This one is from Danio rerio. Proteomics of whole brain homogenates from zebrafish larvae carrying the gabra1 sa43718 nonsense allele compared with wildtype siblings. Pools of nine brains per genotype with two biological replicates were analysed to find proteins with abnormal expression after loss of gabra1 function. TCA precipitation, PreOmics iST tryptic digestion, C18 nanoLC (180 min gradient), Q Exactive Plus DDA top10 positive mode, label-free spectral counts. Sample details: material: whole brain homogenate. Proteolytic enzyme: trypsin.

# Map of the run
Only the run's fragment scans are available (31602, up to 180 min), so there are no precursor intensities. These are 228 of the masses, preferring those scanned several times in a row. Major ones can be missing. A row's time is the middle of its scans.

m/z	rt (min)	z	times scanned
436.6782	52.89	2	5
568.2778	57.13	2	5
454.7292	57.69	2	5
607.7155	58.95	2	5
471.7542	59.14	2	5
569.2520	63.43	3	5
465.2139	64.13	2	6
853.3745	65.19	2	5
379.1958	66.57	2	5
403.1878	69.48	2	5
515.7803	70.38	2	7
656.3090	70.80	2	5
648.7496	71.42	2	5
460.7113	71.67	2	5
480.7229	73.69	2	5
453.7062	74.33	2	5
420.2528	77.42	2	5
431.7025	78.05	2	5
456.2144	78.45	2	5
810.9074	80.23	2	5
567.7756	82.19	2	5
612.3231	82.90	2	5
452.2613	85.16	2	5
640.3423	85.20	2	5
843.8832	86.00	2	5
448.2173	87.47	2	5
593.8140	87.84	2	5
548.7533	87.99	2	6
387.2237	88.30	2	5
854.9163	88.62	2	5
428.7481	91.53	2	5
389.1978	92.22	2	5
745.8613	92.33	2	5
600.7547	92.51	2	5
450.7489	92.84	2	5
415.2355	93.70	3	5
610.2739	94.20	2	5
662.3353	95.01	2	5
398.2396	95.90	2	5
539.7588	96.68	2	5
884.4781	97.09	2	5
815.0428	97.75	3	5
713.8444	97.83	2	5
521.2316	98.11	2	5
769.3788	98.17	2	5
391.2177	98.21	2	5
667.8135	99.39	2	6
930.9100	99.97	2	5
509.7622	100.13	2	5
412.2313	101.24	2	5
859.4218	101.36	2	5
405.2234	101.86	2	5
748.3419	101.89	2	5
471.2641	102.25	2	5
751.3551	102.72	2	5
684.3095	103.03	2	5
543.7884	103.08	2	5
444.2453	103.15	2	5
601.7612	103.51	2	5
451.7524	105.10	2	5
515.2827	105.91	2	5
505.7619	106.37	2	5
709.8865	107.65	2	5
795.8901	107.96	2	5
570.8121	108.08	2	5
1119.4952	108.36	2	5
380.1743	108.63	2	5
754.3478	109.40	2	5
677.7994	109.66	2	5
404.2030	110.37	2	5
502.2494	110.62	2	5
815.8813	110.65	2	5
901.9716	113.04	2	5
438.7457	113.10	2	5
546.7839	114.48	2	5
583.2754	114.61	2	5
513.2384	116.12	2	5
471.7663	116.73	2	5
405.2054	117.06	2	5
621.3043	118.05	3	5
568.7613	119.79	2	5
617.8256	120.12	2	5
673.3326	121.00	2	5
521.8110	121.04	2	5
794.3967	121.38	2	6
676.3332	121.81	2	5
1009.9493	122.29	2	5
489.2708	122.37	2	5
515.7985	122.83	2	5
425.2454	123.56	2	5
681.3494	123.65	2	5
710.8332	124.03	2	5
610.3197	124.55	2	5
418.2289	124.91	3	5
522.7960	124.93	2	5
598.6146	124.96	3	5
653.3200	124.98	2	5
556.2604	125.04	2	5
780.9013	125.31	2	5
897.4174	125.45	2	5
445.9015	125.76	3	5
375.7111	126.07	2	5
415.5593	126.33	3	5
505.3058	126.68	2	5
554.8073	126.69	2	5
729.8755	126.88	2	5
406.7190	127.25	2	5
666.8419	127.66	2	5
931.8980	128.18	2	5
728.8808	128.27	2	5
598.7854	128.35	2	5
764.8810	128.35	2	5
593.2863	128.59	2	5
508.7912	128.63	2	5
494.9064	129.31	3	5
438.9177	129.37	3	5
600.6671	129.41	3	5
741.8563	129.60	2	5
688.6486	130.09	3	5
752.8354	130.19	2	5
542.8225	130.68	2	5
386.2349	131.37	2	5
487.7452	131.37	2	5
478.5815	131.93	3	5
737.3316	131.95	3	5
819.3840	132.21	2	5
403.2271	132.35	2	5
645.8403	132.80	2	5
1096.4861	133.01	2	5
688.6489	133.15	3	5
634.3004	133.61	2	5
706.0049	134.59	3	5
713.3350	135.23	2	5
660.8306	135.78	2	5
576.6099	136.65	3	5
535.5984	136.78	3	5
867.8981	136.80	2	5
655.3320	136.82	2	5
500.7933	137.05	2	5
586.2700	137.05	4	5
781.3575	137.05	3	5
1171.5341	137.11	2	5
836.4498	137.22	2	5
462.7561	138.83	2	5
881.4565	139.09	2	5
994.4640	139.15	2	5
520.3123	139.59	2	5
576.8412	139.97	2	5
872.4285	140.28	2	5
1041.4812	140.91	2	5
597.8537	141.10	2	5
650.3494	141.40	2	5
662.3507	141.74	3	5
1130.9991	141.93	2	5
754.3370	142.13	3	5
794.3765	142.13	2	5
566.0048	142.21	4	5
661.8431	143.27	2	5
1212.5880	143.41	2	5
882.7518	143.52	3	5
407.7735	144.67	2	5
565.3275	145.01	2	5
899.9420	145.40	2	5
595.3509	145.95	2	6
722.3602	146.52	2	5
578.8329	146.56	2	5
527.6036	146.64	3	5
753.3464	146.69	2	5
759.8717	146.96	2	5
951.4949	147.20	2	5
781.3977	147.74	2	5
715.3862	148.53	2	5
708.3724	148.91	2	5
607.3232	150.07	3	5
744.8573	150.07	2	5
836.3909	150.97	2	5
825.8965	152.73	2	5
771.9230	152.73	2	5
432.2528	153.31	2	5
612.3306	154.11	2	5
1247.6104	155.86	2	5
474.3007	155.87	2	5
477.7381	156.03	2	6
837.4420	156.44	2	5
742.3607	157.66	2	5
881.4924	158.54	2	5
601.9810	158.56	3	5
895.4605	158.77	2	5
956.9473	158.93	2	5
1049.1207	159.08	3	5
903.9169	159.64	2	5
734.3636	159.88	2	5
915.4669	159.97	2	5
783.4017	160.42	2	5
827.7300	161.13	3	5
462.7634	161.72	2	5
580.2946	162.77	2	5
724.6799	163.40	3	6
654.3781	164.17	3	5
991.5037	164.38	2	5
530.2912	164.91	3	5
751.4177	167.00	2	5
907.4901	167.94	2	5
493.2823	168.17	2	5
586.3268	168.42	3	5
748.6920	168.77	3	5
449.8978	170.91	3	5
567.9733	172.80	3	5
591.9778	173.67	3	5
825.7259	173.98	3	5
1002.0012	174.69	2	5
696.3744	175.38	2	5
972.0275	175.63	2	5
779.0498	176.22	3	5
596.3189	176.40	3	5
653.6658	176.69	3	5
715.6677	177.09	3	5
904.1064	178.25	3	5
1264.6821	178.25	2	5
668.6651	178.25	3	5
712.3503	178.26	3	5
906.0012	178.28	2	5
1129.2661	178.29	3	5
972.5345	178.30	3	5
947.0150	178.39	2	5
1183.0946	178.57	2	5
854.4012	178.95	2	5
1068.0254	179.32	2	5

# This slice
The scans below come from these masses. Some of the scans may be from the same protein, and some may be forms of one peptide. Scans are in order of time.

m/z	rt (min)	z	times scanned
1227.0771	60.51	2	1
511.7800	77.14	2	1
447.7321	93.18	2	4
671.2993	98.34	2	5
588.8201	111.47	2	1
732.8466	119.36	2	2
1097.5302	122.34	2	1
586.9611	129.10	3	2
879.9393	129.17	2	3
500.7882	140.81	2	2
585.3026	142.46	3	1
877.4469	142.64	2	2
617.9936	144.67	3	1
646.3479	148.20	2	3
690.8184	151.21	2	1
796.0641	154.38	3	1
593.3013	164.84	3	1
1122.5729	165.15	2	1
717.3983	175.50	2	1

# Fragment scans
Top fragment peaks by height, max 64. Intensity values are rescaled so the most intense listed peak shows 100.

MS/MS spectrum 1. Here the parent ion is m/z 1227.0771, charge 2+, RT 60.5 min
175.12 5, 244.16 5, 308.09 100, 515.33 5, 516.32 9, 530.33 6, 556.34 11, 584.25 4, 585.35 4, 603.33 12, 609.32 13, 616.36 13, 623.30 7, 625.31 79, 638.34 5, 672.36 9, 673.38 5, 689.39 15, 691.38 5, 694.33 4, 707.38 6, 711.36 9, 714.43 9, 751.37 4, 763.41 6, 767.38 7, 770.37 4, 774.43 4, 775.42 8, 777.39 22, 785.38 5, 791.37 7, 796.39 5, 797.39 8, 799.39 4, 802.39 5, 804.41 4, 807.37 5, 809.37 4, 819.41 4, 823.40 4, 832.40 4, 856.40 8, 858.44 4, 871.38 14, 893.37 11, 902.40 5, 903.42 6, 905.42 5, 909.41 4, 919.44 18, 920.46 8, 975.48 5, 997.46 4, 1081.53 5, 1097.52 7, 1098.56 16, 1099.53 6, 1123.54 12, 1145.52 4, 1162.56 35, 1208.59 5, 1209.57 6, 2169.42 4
Assigned peaks:
175.12	y1
625.31	b5
694.33	y11-NH3²⁺
711.36	b12²⁺
785.38	y6
903.42	b15²⁺
920.46	b8
Proposed sequence: SHMRIHTGEKPFSC(+57.02)HQC(+57.02)GKR (55%)

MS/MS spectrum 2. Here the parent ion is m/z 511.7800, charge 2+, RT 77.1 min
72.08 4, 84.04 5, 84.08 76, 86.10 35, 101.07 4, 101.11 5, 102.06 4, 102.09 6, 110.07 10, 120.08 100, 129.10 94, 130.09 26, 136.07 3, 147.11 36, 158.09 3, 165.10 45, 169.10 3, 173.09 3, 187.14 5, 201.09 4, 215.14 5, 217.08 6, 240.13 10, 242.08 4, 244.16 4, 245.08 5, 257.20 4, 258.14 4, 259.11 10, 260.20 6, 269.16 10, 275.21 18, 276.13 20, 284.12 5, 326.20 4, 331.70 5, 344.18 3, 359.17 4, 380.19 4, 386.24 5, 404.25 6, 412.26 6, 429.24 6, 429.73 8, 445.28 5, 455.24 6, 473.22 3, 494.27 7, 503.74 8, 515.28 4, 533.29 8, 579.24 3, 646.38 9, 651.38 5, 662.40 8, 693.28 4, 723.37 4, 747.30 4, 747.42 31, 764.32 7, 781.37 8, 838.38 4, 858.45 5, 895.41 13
Assigned peaks:
84.04	imm. E-H2O
84.08	imm. K-NH3
86.10	imm. L/I
101.07	imm. Q
101.11	imm. K
102.06	imm. E
120.08	imm. F
129.10	y1-H2O
130.09	y1-NH3
147.11	y1
187.14	int(TI-CO)
215.14	int(TI)
257.20	y2-H2O
258.14	y4-H2O²⁺
259.11	b2-NH3
275.21	y2
276.13	b2
344.18	int(TIE)
359.17	b3-H2O
386.24	y3-H2O
404.25	y3
429.24	y7-H2O²⁺
429.73	y7-NH3²⁺
473.22	int(TIEE)
515.28	y4-H2O
533.29	y4
646.38	y5
747.42	y6
858.45	y7-NH3
Proposed sequence: FQTIEEKK (99%)
Apparently also in the isolation window: KGDYDNALK, charge 2, m/z 512.26; its peaks: y2 260.20, b5 579.24, b6 693.28, y6 723.37, b7 764.32, y8 895.41

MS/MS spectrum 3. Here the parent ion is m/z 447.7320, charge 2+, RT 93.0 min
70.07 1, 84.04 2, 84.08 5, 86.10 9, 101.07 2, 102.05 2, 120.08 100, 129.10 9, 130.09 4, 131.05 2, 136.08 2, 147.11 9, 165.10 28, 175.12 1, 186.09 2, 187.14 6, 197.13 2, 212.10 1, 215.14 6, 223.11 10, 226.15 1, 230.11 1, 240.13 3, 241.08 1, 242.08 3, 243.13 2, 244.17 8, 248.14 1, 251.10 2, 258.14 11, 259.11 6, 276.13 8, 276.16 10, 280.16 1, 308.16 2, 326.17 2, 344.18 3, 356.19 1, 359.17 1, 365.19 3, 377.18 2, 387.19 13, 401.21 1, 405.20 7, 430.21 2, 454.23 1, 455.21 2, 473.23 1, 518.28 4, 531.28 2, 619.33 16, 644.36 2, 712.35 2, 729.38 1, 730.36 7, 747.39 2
Against scan 2, the neutral mass is about 128.10 Da lighter. Recurring here: that scan's b2 and y1. Shifted by that mass: that scan's y3 to 276.16 (y2 here), y4 to 405.20 (y3 here), y5 to 518.28 (y4 here), y6 to 619.33 (y5 here).
Assigned peaks:
84.04	imm. E-H2O
84.08	imm. K-NH3
86.10	imm. L/I
101.07	imm. Q
102.05	imm. E
120.08	imm. F
129.10	y1-H2O
130.09	y1-NH3
147.11	y1
187.14	int(TI-CO)
197.13	int(TI-H2O)
212.10	int(QT-H2O)
215.14	int(TI)
230.11	int(QT)
243.13	int(IE)
248.14	a2
258.14	y2-H2O
259.11	b2-NH3
276.13	b2
276.16	y2
326.17	int(TIE-H2O)
344.18	int(TIE)
359.17	b3-H2O
365.19	y6-H2O²⁺
377.18	b3
387.19	y3-H2O
405.20	y3
473.23	int(TIEE)
518.28	y4
619.33	y5
729.38	y6-H2O
730.36	y6-NH3
747.39	y6
Proposed sequence: FQTIEEK (99%)

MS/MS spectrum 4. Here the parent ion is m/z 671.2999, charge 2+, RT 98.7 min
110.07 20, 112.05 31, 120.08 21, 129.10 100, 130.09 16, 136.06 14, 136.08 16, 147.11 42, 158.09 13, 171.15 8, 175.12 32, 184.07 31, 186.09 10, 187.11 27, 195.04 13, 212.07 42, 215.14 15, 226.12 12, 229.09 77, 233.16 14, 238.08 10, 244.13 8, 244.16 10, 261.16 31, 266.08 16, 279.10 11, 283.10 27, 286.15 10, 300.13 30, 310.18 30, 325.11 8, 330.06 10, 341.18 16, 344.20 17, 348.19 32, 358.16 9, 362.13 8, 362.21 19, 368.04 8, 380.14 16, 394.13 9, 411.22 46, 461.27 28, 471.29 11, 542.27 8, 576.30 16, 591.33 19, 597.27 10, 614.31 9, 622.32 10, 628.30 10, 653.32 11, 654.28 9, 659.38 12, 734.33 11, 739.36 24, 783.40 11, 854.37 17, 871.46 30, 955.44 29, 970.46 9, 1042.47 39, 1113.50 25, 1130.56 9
Assigned peaks:
129.10	y1-H2O
130.09	y1-NH3
136.08	imm. Y
147.11	y1
212.07	b2-NH3
229.09	b2
244.13	y2-NH3
261.16	y2
283.10	b3-NH3
300.13	b3
348.19	y3
362.13	int(TDY-H2O)
380.14	int(TDY)
394.13	int(DYD)
461.27	y4
576.30	y5
739.36	y6
955.44	y8
1042.47	y9
1113.50	y10
Proposed sequence: NNASTDYDLSNK (99%)

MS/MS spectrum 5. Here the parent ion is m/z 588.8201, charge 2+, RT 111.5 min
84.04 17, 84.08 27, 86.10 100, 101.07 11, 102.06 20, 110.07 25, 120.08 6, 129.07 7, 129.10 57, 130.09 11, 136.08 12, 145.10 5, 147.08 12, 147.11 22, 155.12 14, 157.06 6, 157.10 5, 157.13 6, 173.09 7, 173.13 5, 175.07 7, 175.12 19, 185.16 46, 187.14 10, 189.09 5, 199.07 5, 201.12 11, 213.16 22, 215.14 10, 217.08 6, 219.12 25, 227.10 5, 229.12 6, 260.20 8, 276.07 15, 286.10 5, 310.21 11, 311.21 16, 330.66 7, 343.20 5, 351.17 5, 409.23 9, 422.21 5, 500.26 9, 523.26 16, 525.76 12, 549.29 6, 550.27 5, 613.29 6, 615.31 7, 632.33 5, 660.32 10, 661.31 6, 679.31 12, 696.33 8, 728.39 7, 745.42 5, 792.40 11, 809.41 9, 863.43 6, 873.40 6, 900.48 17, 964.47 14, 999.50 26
Assigned peaks:
84.04	imm. E-H2O
84.08	imm. K-NH3
86.10	imm. L/I
101.07	imm. Q
102.06	imm. E
129.10	y1-H2O
130.09	y1-NH3
147.11	y1
185.16	a2
213.16	b2
351.17	y3
422.21	y4
615.31	y6-CH4SO
679.31	y6
728.39	y7-CH4SO
792.40	y7
863.43	y8
900.48	y9-CH4SO
964.47	y9
Proposed sequence: IVTAIEQAM(+15.99)GK (99%)

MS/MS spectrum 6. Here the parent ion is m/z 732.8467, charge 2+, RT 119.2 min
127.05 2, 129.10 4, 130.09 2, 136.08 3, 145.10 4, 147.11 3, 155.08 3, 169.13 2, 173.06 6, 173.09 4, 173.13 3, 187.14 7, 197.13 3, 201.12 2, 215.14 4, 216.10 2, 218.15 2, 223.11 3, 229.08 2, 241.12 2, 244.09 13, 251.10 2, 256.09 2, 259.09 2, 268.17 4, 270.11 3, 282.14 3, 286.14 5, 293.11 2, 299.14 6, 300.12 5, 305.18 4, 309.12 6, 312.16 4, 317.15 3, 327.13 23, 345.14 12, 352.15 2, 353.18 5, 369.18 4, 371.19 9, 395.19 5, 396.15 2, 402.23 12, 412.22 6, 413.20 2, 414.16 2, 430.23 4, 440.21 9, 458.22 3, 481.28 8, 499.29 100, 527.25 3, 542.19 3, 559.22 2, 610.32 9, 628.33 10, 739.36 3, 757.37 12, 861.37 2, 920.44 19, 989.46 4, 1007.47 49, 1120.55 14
Assigned peaks:
129.10	y1-H2O
130.09	y1-NH3
136.08	imm. Y
145.10	int(AT-CO)
147.11	y1
155.08	int(AT-H2O)
173.06	b2
173.09	int(AT)
187.14	int(TL-CO)
197.13	int(TL-H2O)
201.12	y2-NH3
215.14	int(TL)
216.10	a3
218.15	y2
223.11	int(SY-CO)
244.09	b3
251.10	int(SY)
259.09	int(EE)
282.14	int(PPS)
293.11	int(YE)
305.18	y3
317.15	a4
327.13	b4-H2O
345.14	b4
353.18	int(PPSA)
402.23	y4
430.23	a5
440.21	b5-H2O
458.22	b5
481.28	y5-H2O
499.29	y5
527.25	b6-H2O
610.32	y6-H2O
628.33	y6
739.36	y7-H2O
757.37	y7
920.44	y8
989.46	y9-H2O
1007.47	y9
1120.55	y10
Proposed sequence: GDATLSYEEPPSAK (99%)

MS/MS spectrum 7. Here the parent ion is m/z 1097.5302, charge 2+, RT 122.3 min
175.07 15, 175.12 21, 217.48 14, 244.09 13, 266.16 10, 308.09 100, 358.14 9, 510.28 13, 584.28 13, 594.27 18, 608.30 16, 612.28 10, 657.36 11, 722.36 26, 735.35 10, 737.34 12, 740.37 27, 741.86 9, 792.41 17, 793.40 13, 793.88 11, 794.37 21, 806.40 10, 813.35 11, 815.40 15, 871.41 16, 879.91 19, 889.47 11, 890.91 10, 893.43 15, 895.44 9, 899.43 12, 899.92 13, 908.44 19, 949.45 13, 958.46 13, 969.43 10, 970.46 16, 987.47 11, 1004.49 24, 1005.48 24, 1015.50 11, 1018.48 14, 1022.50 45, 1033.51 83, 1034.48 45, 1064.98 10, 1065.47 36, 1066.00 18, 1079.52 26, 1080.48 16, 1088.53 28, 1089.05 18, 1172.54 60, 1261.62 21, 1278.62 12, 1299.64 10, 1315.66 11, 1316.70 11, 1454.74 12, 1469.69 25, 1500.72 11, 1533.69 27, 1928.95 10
Assigned peaks:
175.07	y2-H2O
510.28	int(PFHK)
584.28	a5
594.27	b5-H2O
608.30	int(PPVNAE)
612.28	b5
722.36	b6-H2O
740.37	b6
806.40	b15-H2O²⁺
815.40	b15²⁺
871.41	b16-NH3²⁺
899.43	b17-H2O²⁺
899.92	b17-NH3²⁺
908.44	b17²⁺
949.45	b18-NH3²⁺
1004.49	b9-H2O
1005.48	b9-NH3
1022.50	b9
1088.53	prec-H2O²⁺
1172.54	y12
1315.66	b12
Proposed sequence: ETPFHKPANPPVNAEEGVSSS (90%)

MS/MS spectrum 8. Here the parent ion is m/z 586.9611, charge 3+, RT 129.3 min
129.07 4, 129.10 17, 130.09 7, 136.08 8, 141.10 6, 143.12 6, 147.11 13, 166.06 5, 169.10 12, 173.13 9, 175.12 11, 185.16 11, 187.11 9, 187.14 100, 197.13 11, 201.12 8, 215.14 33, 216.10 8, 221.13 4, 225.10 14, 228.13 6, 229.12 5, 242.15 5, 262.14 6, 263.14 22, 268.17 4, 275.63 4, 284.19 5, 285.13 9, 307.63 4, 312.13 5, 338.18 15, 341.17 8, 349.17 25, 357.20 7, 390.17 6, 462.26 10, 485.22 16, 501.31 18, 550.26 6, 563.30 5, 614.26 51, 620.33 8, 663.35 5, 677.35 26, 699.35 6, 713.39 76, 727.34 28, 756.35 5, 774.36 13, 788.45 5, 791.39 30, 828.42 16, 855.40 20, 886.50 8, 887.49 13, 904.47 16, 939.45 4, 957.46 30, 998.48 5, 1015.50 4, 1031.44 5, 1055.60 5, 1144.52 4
Assigned peaks:
129.10	y1-H2O
130.09	y1-NH3
147.11	y1
216.10	int(GGT)
225.10	b2
262.14	y2
307.63	b5²⁺
338.18	b3
349.17	y3
390.17	int(LM(+15.99)E)
462.26	y4
485.22	b4
550.26	b5-CH4SO
563.30	y5
614.26	b5
620.33	y6
677.35	y7
699.35	a6
727.34	b6
774.36	y8-NH3
791.39	y8
855.40	b7
904.47	y9
1015.50	y10-NH3
Proposed sequence: SHLM(+15.99)EIQLNGGTISDK (99%)
Apparently also in the isolation window: TLEDPDLNVR, charge 2, m/z 586.30; its peaks: y1 175.12, b2 215.14, y4 501.31, y6 713.39, y7 828.42, y8 957.46

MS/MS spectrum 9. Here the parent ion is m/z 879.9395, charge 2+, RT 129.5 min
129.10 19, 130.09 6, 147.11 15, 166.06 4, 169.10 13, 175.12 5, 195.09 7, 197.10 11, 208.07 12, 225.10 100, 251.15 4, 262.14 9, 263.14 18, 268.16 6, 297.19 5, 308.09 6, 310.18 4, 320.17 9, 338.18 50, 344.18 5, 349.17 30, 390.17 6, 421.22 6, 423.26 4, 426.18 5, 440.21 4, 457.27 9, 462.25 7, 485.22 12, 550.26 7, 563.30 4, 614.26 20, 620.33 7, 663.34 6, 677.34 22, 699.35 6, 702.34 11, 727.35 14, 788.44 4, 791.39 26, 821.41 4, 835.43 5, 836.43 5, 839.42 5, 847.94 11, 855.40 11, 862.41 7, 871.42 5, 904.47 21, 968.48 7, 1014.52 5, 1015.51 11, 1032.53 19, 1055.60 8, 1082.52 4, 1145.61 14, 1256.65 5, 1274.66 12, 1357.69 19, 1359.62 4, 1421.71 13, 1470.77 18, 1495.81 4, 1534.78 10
Same neutral mass as scan 8, in a different charge state and at about the same time. Recurring here: scan 8's y2, y3, y4, y5, y6, y7, y8 and y9.
Assigned peaks:
129.10	y1-H2O
130.09	y1-NH3
147.11	y1
197.10	a2
225.10	b2
251.15	int(HL)
262.14	y2
320.17	b3-H2O
338.18	b3
349.17	y3
390.17	int(LM(+15.99)E)
421.22	b4-CH4SO
462.25	y4
485.22	b4
550.26	b5-CH4SO
563.30	y5
614.26	b5
620.33	y6
663.34	b6-CH4SO
677.34	y7
699.35	a6
702.34	y13-H2O²⁺
727.35	b6
791.39	y8
836.43	y15²⁺
847.94	prec-CH4SO²⁺
855.40	b7
871.42	prec-NH3²⁺
904.47	y9
968.48	b8
1014.52	y10-H2O
1015.51	y10-NH3
1032.53	y10
1082.52	b9
1145.61	y11
1256.65	y12-H2O
1274.66	y12
1357.69	y13-CH4SO
1470.77	y14-CH4SO
1534.78	y14
Proposed sequence: SHLM(+15.99)EIQLNGGTISDK (99%)

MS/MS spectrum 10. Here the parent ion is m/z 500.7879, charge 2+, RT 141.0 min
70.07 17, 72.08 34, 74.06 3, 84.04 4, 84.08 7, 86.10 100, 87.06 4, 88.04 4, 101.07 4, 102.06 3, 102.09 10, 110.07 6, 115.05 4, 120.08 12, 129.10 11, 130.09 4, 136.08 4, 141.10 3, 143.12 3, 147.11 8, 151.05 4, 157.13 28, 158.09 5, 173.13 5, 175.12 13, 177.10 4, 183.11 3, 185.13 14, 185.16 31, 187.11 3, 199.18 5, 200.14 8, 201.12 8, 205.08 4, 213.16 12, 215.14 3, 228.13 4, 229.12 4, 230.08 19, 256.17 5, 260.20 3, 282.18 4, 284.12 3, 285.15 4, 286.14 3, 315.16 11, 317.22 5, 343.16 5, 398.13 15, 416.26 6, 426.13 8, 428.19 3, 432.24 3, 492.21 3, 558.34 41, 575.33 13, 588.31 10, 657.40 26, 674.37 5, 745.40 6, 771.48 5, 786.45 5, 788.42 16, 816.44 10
Assigned peaks:
84.04	imm. E-H2O
84.08	imm. K-NH3
86.10	imm. L/I
88.04	imm. D
102.06	imm. E
129.10	y1-H2O
130.09	y1-NH3
147.11	y1
157.13	a2
185.13	b2
256.17	b3
260.20	y2
286.14	int(DGL)
317.22	y3
432.24	y4
674.37	y6
745.40	y7
816.44	y8
Proposed sequence: ALAALEDGLK (99%)

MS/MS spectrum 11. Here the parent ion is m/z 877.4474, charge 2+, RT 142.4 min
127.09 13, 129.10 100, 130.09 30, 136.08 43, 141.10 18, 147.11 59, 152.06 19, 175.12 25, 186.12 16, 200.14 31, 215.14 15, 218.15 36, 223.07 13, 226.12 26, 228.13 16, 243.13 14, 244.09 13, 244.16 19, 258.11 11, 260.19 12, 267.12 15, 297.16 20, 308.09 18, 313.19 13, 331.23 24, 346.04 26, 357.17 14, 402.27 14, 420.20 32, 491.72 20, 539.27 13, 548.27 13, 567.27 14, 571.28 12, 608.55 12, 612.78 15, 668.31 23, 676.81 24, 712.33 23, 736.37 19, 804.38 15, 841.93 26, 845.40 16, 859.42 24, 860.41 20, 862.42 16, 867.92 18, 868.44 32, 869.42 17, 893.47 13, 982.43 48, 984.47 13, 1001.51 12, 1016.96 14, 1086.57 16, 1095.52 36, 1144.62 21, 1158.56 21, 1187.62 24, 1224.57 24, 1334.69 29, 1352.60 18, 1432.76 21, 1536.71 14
Assigned peaks:
129.10	y1-H2O
130.09	y1-NH3
141.10	a2
147.11	y1
200.14	y2-H2O
215.14	int(EI-CO)
218.15	y2
226.12	b3
243.13	int(EI)
258.11	int(EQ)
313.19	int(QAL)
331.23	y3
402.27	y4
420.20	b5
491.72	b10²⁺
539.27	a6
548.27	b11²⁺
567.27	b6
612.78	b12²⁺
668.31	b7
676.81	b13²⁺
712.33	b14²⁺
736.37	y13²⁺
804.38	b16²⁺
841.93	y16²⁺
868.44	prec-H2O²⁺
982.43	b10
1086.57	y10
1095.52	b11
1187.62	y11
1224.57	b12
1334.69	y12
1352.60	b13
Proposed sequence: APGGHFTNAEIEQALAK (99%)

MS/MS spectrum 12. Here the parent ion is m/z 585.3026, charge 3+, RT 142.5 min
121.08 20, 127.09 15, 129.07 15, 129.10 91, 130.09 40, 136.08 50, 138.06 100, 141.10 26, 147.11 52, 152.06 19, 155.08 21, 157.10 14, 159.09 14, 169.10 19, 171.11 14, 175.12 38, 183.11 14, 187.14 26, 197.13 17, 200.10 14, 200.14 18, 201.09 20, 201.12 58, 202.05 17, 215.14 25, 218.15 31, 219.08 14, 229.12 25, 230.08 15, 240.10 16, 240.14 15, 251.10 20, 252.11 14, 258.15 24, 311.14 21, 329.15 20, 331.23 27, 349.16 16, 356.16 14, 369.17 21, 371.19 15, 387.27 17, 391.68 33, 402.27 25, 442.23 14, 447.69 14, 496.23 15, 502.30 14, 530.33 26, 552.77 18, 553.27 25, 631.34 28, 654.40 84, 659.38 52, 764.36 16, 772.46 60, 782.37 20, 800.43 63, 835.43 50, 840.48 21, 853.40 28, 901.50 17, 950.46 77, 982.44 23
The same neutral mass as scan 11, at another charge and at about the same time. Shared peaks include scan 11's b10, y1, y2, y3 and y4.
Assigned peaks:
129.10	y1-H2O
130.09	y1-NH3
141.10	a2
147.11	y1
169.10	b2
200.14	y2-H2O
201.12	y2-NH3
218.15	y2
252.11	int(GGH)
311.14	int(EQA-H2O)
329.15	int(EQA)
331.23	y3
349.16	int(PGGH)
371.19	int(IEQ)
391.68	b8²⁺
402.27	y4
442.23	int(IEQA)
496.23	int(PGGHF)
530.33	y5
659.38	y6
764.36	b8-H2O
772.46	y7
782.37	b8
853.40	b9
901.50	y8
982.44	b10
Proposed sequence: APGGHFTNAEIEQALAK (99%)
Apparently also in the isolation window: AM(+15.99)DGFEDVIR, charge 2, m/z 584.77; its peaks: y1 175.12, b2 219.08, y3 387.27, y4 502.30, y5 631.34, y7 835.43, y8 950.46

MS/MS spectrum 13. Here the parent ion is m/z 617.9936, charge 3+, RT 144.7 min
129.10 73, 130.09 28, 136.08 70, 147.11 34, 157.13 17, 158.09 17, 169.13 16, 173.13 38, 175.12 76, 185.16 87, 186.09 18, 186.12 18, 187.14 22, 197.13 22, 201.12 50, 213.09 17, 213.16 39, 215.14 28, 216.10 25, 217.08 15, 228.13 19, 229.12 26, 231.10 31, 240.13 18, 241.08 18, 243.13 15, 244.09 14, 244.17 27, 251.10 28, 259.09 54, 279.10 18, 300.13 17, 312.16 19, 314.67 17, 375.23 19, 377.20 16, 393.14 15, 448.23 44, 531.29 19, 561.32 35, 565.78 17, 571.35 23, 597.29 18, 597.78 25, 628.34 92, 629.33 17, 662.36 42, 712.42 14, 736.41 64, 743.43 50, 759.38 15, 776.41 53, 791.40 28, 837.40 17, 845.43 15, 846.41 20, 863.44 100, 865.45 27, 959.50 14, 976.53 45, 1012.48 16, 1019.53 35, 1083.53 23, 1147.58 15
Assigned peaks:
158.09	y1-NH3
175.12	y1
185.16	a2
213.16	b2
597.29	y10-H2O²⁺
597.78	y10-NH3²⁺
736.41	y6
865.45	y7
1012.48	y8
1083.53	y9
1147.58	y10-CH4SO
Proposed sequence: LVIDTVQAM(+15.99)EPHDVIR (90%)

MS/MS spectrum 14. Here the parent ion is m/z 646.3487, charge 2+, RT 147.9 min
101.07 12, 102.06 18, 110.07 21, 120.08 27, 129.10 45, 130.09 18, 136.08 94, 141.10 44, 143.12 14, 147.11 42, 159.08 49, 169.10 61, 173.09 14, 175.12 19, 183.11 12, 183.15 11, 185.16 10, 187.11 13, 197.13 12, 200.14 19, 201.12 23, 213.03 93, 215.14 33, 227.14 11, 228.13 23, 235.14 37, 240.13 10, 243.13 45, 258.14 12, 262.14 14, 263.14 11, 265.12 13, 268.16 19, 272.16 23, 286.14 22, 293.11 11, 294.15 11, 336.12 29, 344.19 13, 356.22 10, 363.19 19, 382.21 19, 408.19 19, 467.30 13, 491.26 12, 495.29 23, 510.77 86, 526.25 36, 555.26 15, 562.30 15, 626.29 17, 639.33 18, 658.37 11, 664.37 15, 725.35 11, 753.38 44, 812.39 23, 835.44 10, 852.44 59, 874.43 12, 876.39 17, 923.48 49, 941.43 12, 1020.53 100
Assigned peaks:
129.10	y1-H2O
130.09	y1-NH3
136.08	imm. Y
147.11	y1
159.08	b2
262.14	y2
268.16	int(GLP)
272.16	b3
363.19	y3
382.21	int(PAVN)
495.29	int(PAVNI)
510.77	y9²⁺
526.25	y4
639.33	y5
753.38	y6
852.44	y7
923.48	y8
1020.53	y9
Proposed sequence: TGLPAVNIYTDK (99%)

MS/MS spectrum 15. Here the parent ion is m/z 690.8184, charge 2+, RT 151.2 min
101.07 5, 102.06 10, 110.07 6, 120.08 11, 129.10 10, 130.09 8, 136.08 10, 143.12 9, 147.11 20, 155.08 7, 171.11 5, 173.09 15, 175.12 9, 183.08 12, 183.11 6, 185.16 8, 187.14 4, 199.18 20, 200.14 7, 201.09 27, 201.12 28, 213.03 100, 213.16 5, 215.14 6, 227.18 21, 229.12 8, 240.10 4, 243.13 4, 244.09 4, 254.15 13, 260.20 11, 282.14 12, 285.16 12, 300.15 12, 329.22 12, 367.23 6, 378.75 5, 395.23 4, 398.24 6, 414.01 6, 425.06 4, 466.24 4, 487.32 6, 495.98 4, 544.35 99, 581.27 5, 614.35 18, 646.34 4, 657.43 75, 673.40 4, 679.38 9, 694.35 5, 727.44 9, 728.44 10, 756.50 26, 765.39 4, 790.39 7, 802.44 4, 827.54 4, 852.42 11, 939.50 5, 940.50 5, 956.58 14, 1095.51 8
Assigned peaks:
101.07	imm. Q
102.06	a1
120.08	imm. F
129.10	y1-H2O
130.09	y1-NH3
147.11	y1
790.39	y6
Proposed sequence: EGQFEEKQEEK (35%)

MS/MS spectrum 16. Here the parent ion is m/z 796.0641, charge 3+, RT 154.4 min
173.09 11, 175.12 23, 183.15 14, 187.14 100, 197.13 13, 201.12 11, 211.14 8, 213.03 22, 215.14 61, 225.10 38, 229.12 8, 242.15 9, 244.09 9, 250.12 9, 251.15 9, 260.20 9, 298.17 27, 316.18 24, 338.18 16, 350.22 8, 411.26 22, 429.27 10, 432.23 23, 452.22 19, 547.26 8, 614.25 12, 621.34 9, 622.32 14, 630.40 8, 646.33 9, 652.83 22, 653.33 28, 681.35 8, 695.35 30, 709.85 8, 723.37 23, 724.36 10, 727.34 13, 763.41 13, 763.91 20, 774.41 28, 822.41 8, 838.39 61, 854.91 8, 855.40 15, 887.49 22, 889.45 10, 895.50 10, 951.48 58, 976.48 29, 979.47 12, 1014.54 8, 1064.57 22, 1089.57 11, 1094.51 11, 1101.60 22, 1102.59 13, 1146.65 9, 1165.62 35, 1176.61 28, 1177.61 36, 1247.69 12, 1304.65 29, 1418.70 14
Relative to scan 9, this peptide measures about 627.31 Da heavier. Recurring here: that scan's b2, b3, b5, b6 and b7. Moved by the same mass: scan 9's y2 to 889.45 (y7 here), y3 to 976.48 (y8 here), y4 to 1089.57 (y9 here), y7 to 1304.65 (y12 here), y8 to 1418.70 (y13 here).
Assigned peaks:
175.12	y1
225.10	b2
338.18	b3
432.23	y3
547.26	y4
614.25	b5
646.33	y5
652.83	y12²⁺
653.33	y12²⁺ iso1
709.85	y13²⁺
727.34	b6
855.40	b7
889.45	y7
951.48	y17²⁺
976.48	y8
1089.57	y9
1304.65	y12
1418.70	y13
Proposed sequence: SHLM(+15.99)EIQLNGGTISDKVDWAR (99%)

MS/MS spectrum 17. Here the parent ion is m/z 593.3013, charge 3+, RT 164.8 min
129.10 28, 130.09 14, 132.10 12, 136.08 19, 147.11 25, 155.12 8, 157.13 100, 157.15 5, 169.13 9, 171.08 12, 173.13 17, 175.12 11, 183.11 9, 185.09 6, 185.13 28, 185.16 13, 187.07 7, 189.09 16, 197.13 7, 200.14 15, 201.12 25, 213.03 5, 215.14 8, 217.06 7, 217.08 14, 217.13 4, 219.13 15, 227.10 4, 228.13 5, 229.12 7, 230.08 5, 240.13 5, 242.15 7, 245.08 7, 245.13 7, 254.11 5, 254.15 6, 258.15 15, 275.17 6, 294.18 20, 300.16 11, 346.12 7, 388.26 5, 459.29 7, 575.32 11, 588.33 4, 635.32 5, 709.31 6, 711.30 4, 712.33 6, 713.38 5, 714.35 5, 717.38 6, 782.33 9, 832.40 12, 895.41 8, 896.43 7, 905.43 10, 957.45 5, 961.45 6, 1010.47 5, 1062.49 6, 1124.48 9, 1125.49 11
Assigned peaks:
129.10	y1-H2O
130.09	y1-NH3
147.11	y1
157.13	a2
185.13	b2
258.15	y2-NH3
275.17	y2
346.12	int(TED)
388.26	y3
459.29	y4
588.33	y5
717.38	y6
832.40	y7
961.45	y8
1062.49	y9
Proposed sequence: AIFPSSLTEDEEALQK (99%)

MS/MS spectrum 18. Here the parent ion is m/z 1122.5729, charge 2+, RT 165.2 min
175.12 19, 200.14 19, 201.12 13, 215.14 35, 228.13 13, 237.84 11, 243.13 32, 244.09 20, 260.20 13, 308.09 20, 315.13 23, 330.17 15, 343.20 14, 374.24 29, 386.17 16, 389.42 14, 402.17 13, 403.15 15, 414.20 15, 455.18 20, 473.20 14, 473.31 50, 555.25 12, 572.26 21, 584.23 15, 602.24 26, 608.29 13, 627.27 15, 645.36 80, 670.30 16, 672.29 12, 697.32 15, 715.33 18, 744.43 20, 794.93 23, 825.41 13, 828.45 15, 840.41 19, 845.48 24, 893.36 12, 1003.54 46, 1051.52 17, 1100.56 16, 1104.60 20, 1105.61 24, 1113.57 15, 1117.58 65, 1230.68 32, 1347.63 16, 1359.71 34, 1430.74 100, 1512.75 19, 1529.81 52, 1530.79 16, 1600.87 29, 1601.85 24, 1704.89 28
Assigned peaks:
200.14	int(LN-CO)
201.12	int(TV)
215.14	a2
228.13	int(LN)
243.13	b2
244.09	int(DQ)
260.20	y2
315.13	int(ADQ)
330.17	b3
374.24	y3
386.17	int(ADQA)
403.15	int(ESAD)
414.20	int(DQAV)
473.31	y4
627.27	b6-NH3
645.36	y6
697.32	b7-H2O
715.33	b7
744.43	y7
828.45	y8-NH3
845.48	y8
1003.54	y10
1100.56	y11-NH3
1113.57	prec-H2O²⁺
1117.58	y11
1230.68	y12
1359.71	y13
1430.74	y14
1529.81	y15
1600.87	y16
Proposed sequence: IESADQAVAELNGTTVGDVNIK (99%)

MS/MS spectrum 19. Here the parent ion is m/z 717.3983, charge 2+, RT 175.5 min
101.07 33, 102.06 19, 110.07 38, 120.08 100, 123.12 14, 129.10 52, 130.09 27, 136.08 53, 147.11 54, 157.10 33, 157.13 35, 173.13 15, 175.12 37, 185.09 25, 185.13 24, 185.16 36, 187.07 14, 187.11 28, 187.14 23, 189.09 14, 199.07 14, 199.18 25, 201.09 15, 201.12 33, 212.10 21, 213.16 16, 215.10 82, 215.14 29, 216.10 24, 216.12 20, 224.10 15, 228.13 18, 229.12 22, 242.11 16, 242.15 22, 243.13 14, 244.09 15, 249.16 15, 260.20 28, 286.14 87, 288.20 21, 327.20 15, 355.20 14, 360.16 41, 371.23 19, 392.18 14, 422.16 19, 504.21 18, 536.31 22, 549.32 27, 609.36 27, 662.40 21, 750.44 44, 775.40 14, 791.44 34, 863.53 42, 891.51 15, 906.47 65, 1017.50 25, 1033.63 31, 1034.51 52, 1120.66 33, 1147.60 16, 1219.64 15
Assigned peaks:
102.06	a1
120.08	imm. F
129.10	y1-H2O
130.09	y1-NH3
147.11	y1
189.09	a2
199.07	b2-H2O
224.10	int(PSG-H2O)
242.11	int(PSG)
260.20	y2
286.14	a3
355.20	int(PSGL)
371.23	y3-H2O
536.31	y4
609.36	y11²⁺
750.44	y6
863.53	y7
1033.63	y9
1120.66	y10
Proposed sequence: ESPSGLITLFELK (99%)
Apparently also in the isolation window: VDALQDEINFLR, charge 2, m/z 716.88; its peaks: y1 175.12, b2 215.10, y2 288.20, y4 549.32, y5 662.40, y6 791.44, y7 906.47

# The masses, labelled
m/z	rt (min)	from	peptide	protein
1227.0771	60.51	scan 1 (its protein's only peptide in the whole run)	SHMRIHTGEKPFSC(+57.02)HQC(+57.02)GKR (uncertain)	si:dkey-33c14.6, if the peptide is right (rests on one peptide)
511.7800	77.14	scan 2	FQTIEEKK	rpl3
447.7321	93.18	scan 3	FQTIEEK	rpl3
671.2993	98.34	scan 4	NNASTDYDLSNK	rpl3
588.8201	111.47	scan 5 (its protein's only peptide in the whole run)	IVTAIEQAM(+15.99)GK	selenow1 (rests on one peptide)
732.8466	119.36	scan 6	GDATLSYEEPPSAK	ewsr1a
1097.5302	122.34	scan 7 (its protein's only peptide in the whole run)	ETPFHKPANPPVNAEEGVSSS	sypl2a (rests on one peptide)
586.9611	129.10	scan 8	SHLM(+15.99)EIQLNGGTISDK	rpl3
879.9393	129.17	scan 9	SHLM(+15.99)EIQLNGGTISDK	rpl3
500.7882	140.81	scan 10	ALAALEDGLK	agxtb
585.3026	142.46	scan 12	APGGHFTNAEIEQALAK	agxtb
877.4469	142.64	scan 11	APGGHFTNAEIEQALAK	agxtb
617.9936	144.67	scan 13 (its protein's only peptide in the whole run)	LVIDTVQAM(+15.99)EPHDVIR	bpnt1 (rests on one peptide)
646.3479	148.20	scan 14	TGLPAVNIYTDK	ewsr1a
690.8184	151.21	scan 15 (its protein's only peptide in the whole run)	EGQFEEKQEEK (only a guess)	smtnl1, if the peptide is right (rests on one peptide)
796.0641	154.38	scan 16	SHLM(+15.99)EIQLNGGTISDKVDWAR	rpl3
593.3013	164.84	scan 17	AIFPSSLTEDEEALQK	nelfe
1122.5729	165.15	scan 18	IESADQAVAELNGTTVGDVNIK	nelfe
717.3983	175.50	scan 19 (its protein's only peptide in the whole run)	ESPSGLITLFELK	guca1c (rests on one peptide)

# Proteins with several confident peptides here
- Scans 2, 3, 4, 8, 9 and 16: 5 peptides of Large ribosomal subunit protein uL3 (rpl3, Q6Q418). These scans cover residues 178-198, 301-312 and 379-386 of its 403 residues.
- Scans 6 and 14: 2 peptides of EWS RNA-binding protein 1a (ewsr1a, A0A0B4J1A5). These scans cover residues 378-389 and 396-409 of its 626 residues.
- Scans 10, 11 and 12: 2 peptides of Alanine--glyoxylate aminotransferase (agxtb, Q6PHK4). These scans cover residues 159-175 and 407-416 of its 423 residues.
- Scans 17 and 18: 2 peptides of Negative elongation factor E (nelfe, Q1LWQ2). These scans cover residues 2-17 and 279-300 of its 346 residues.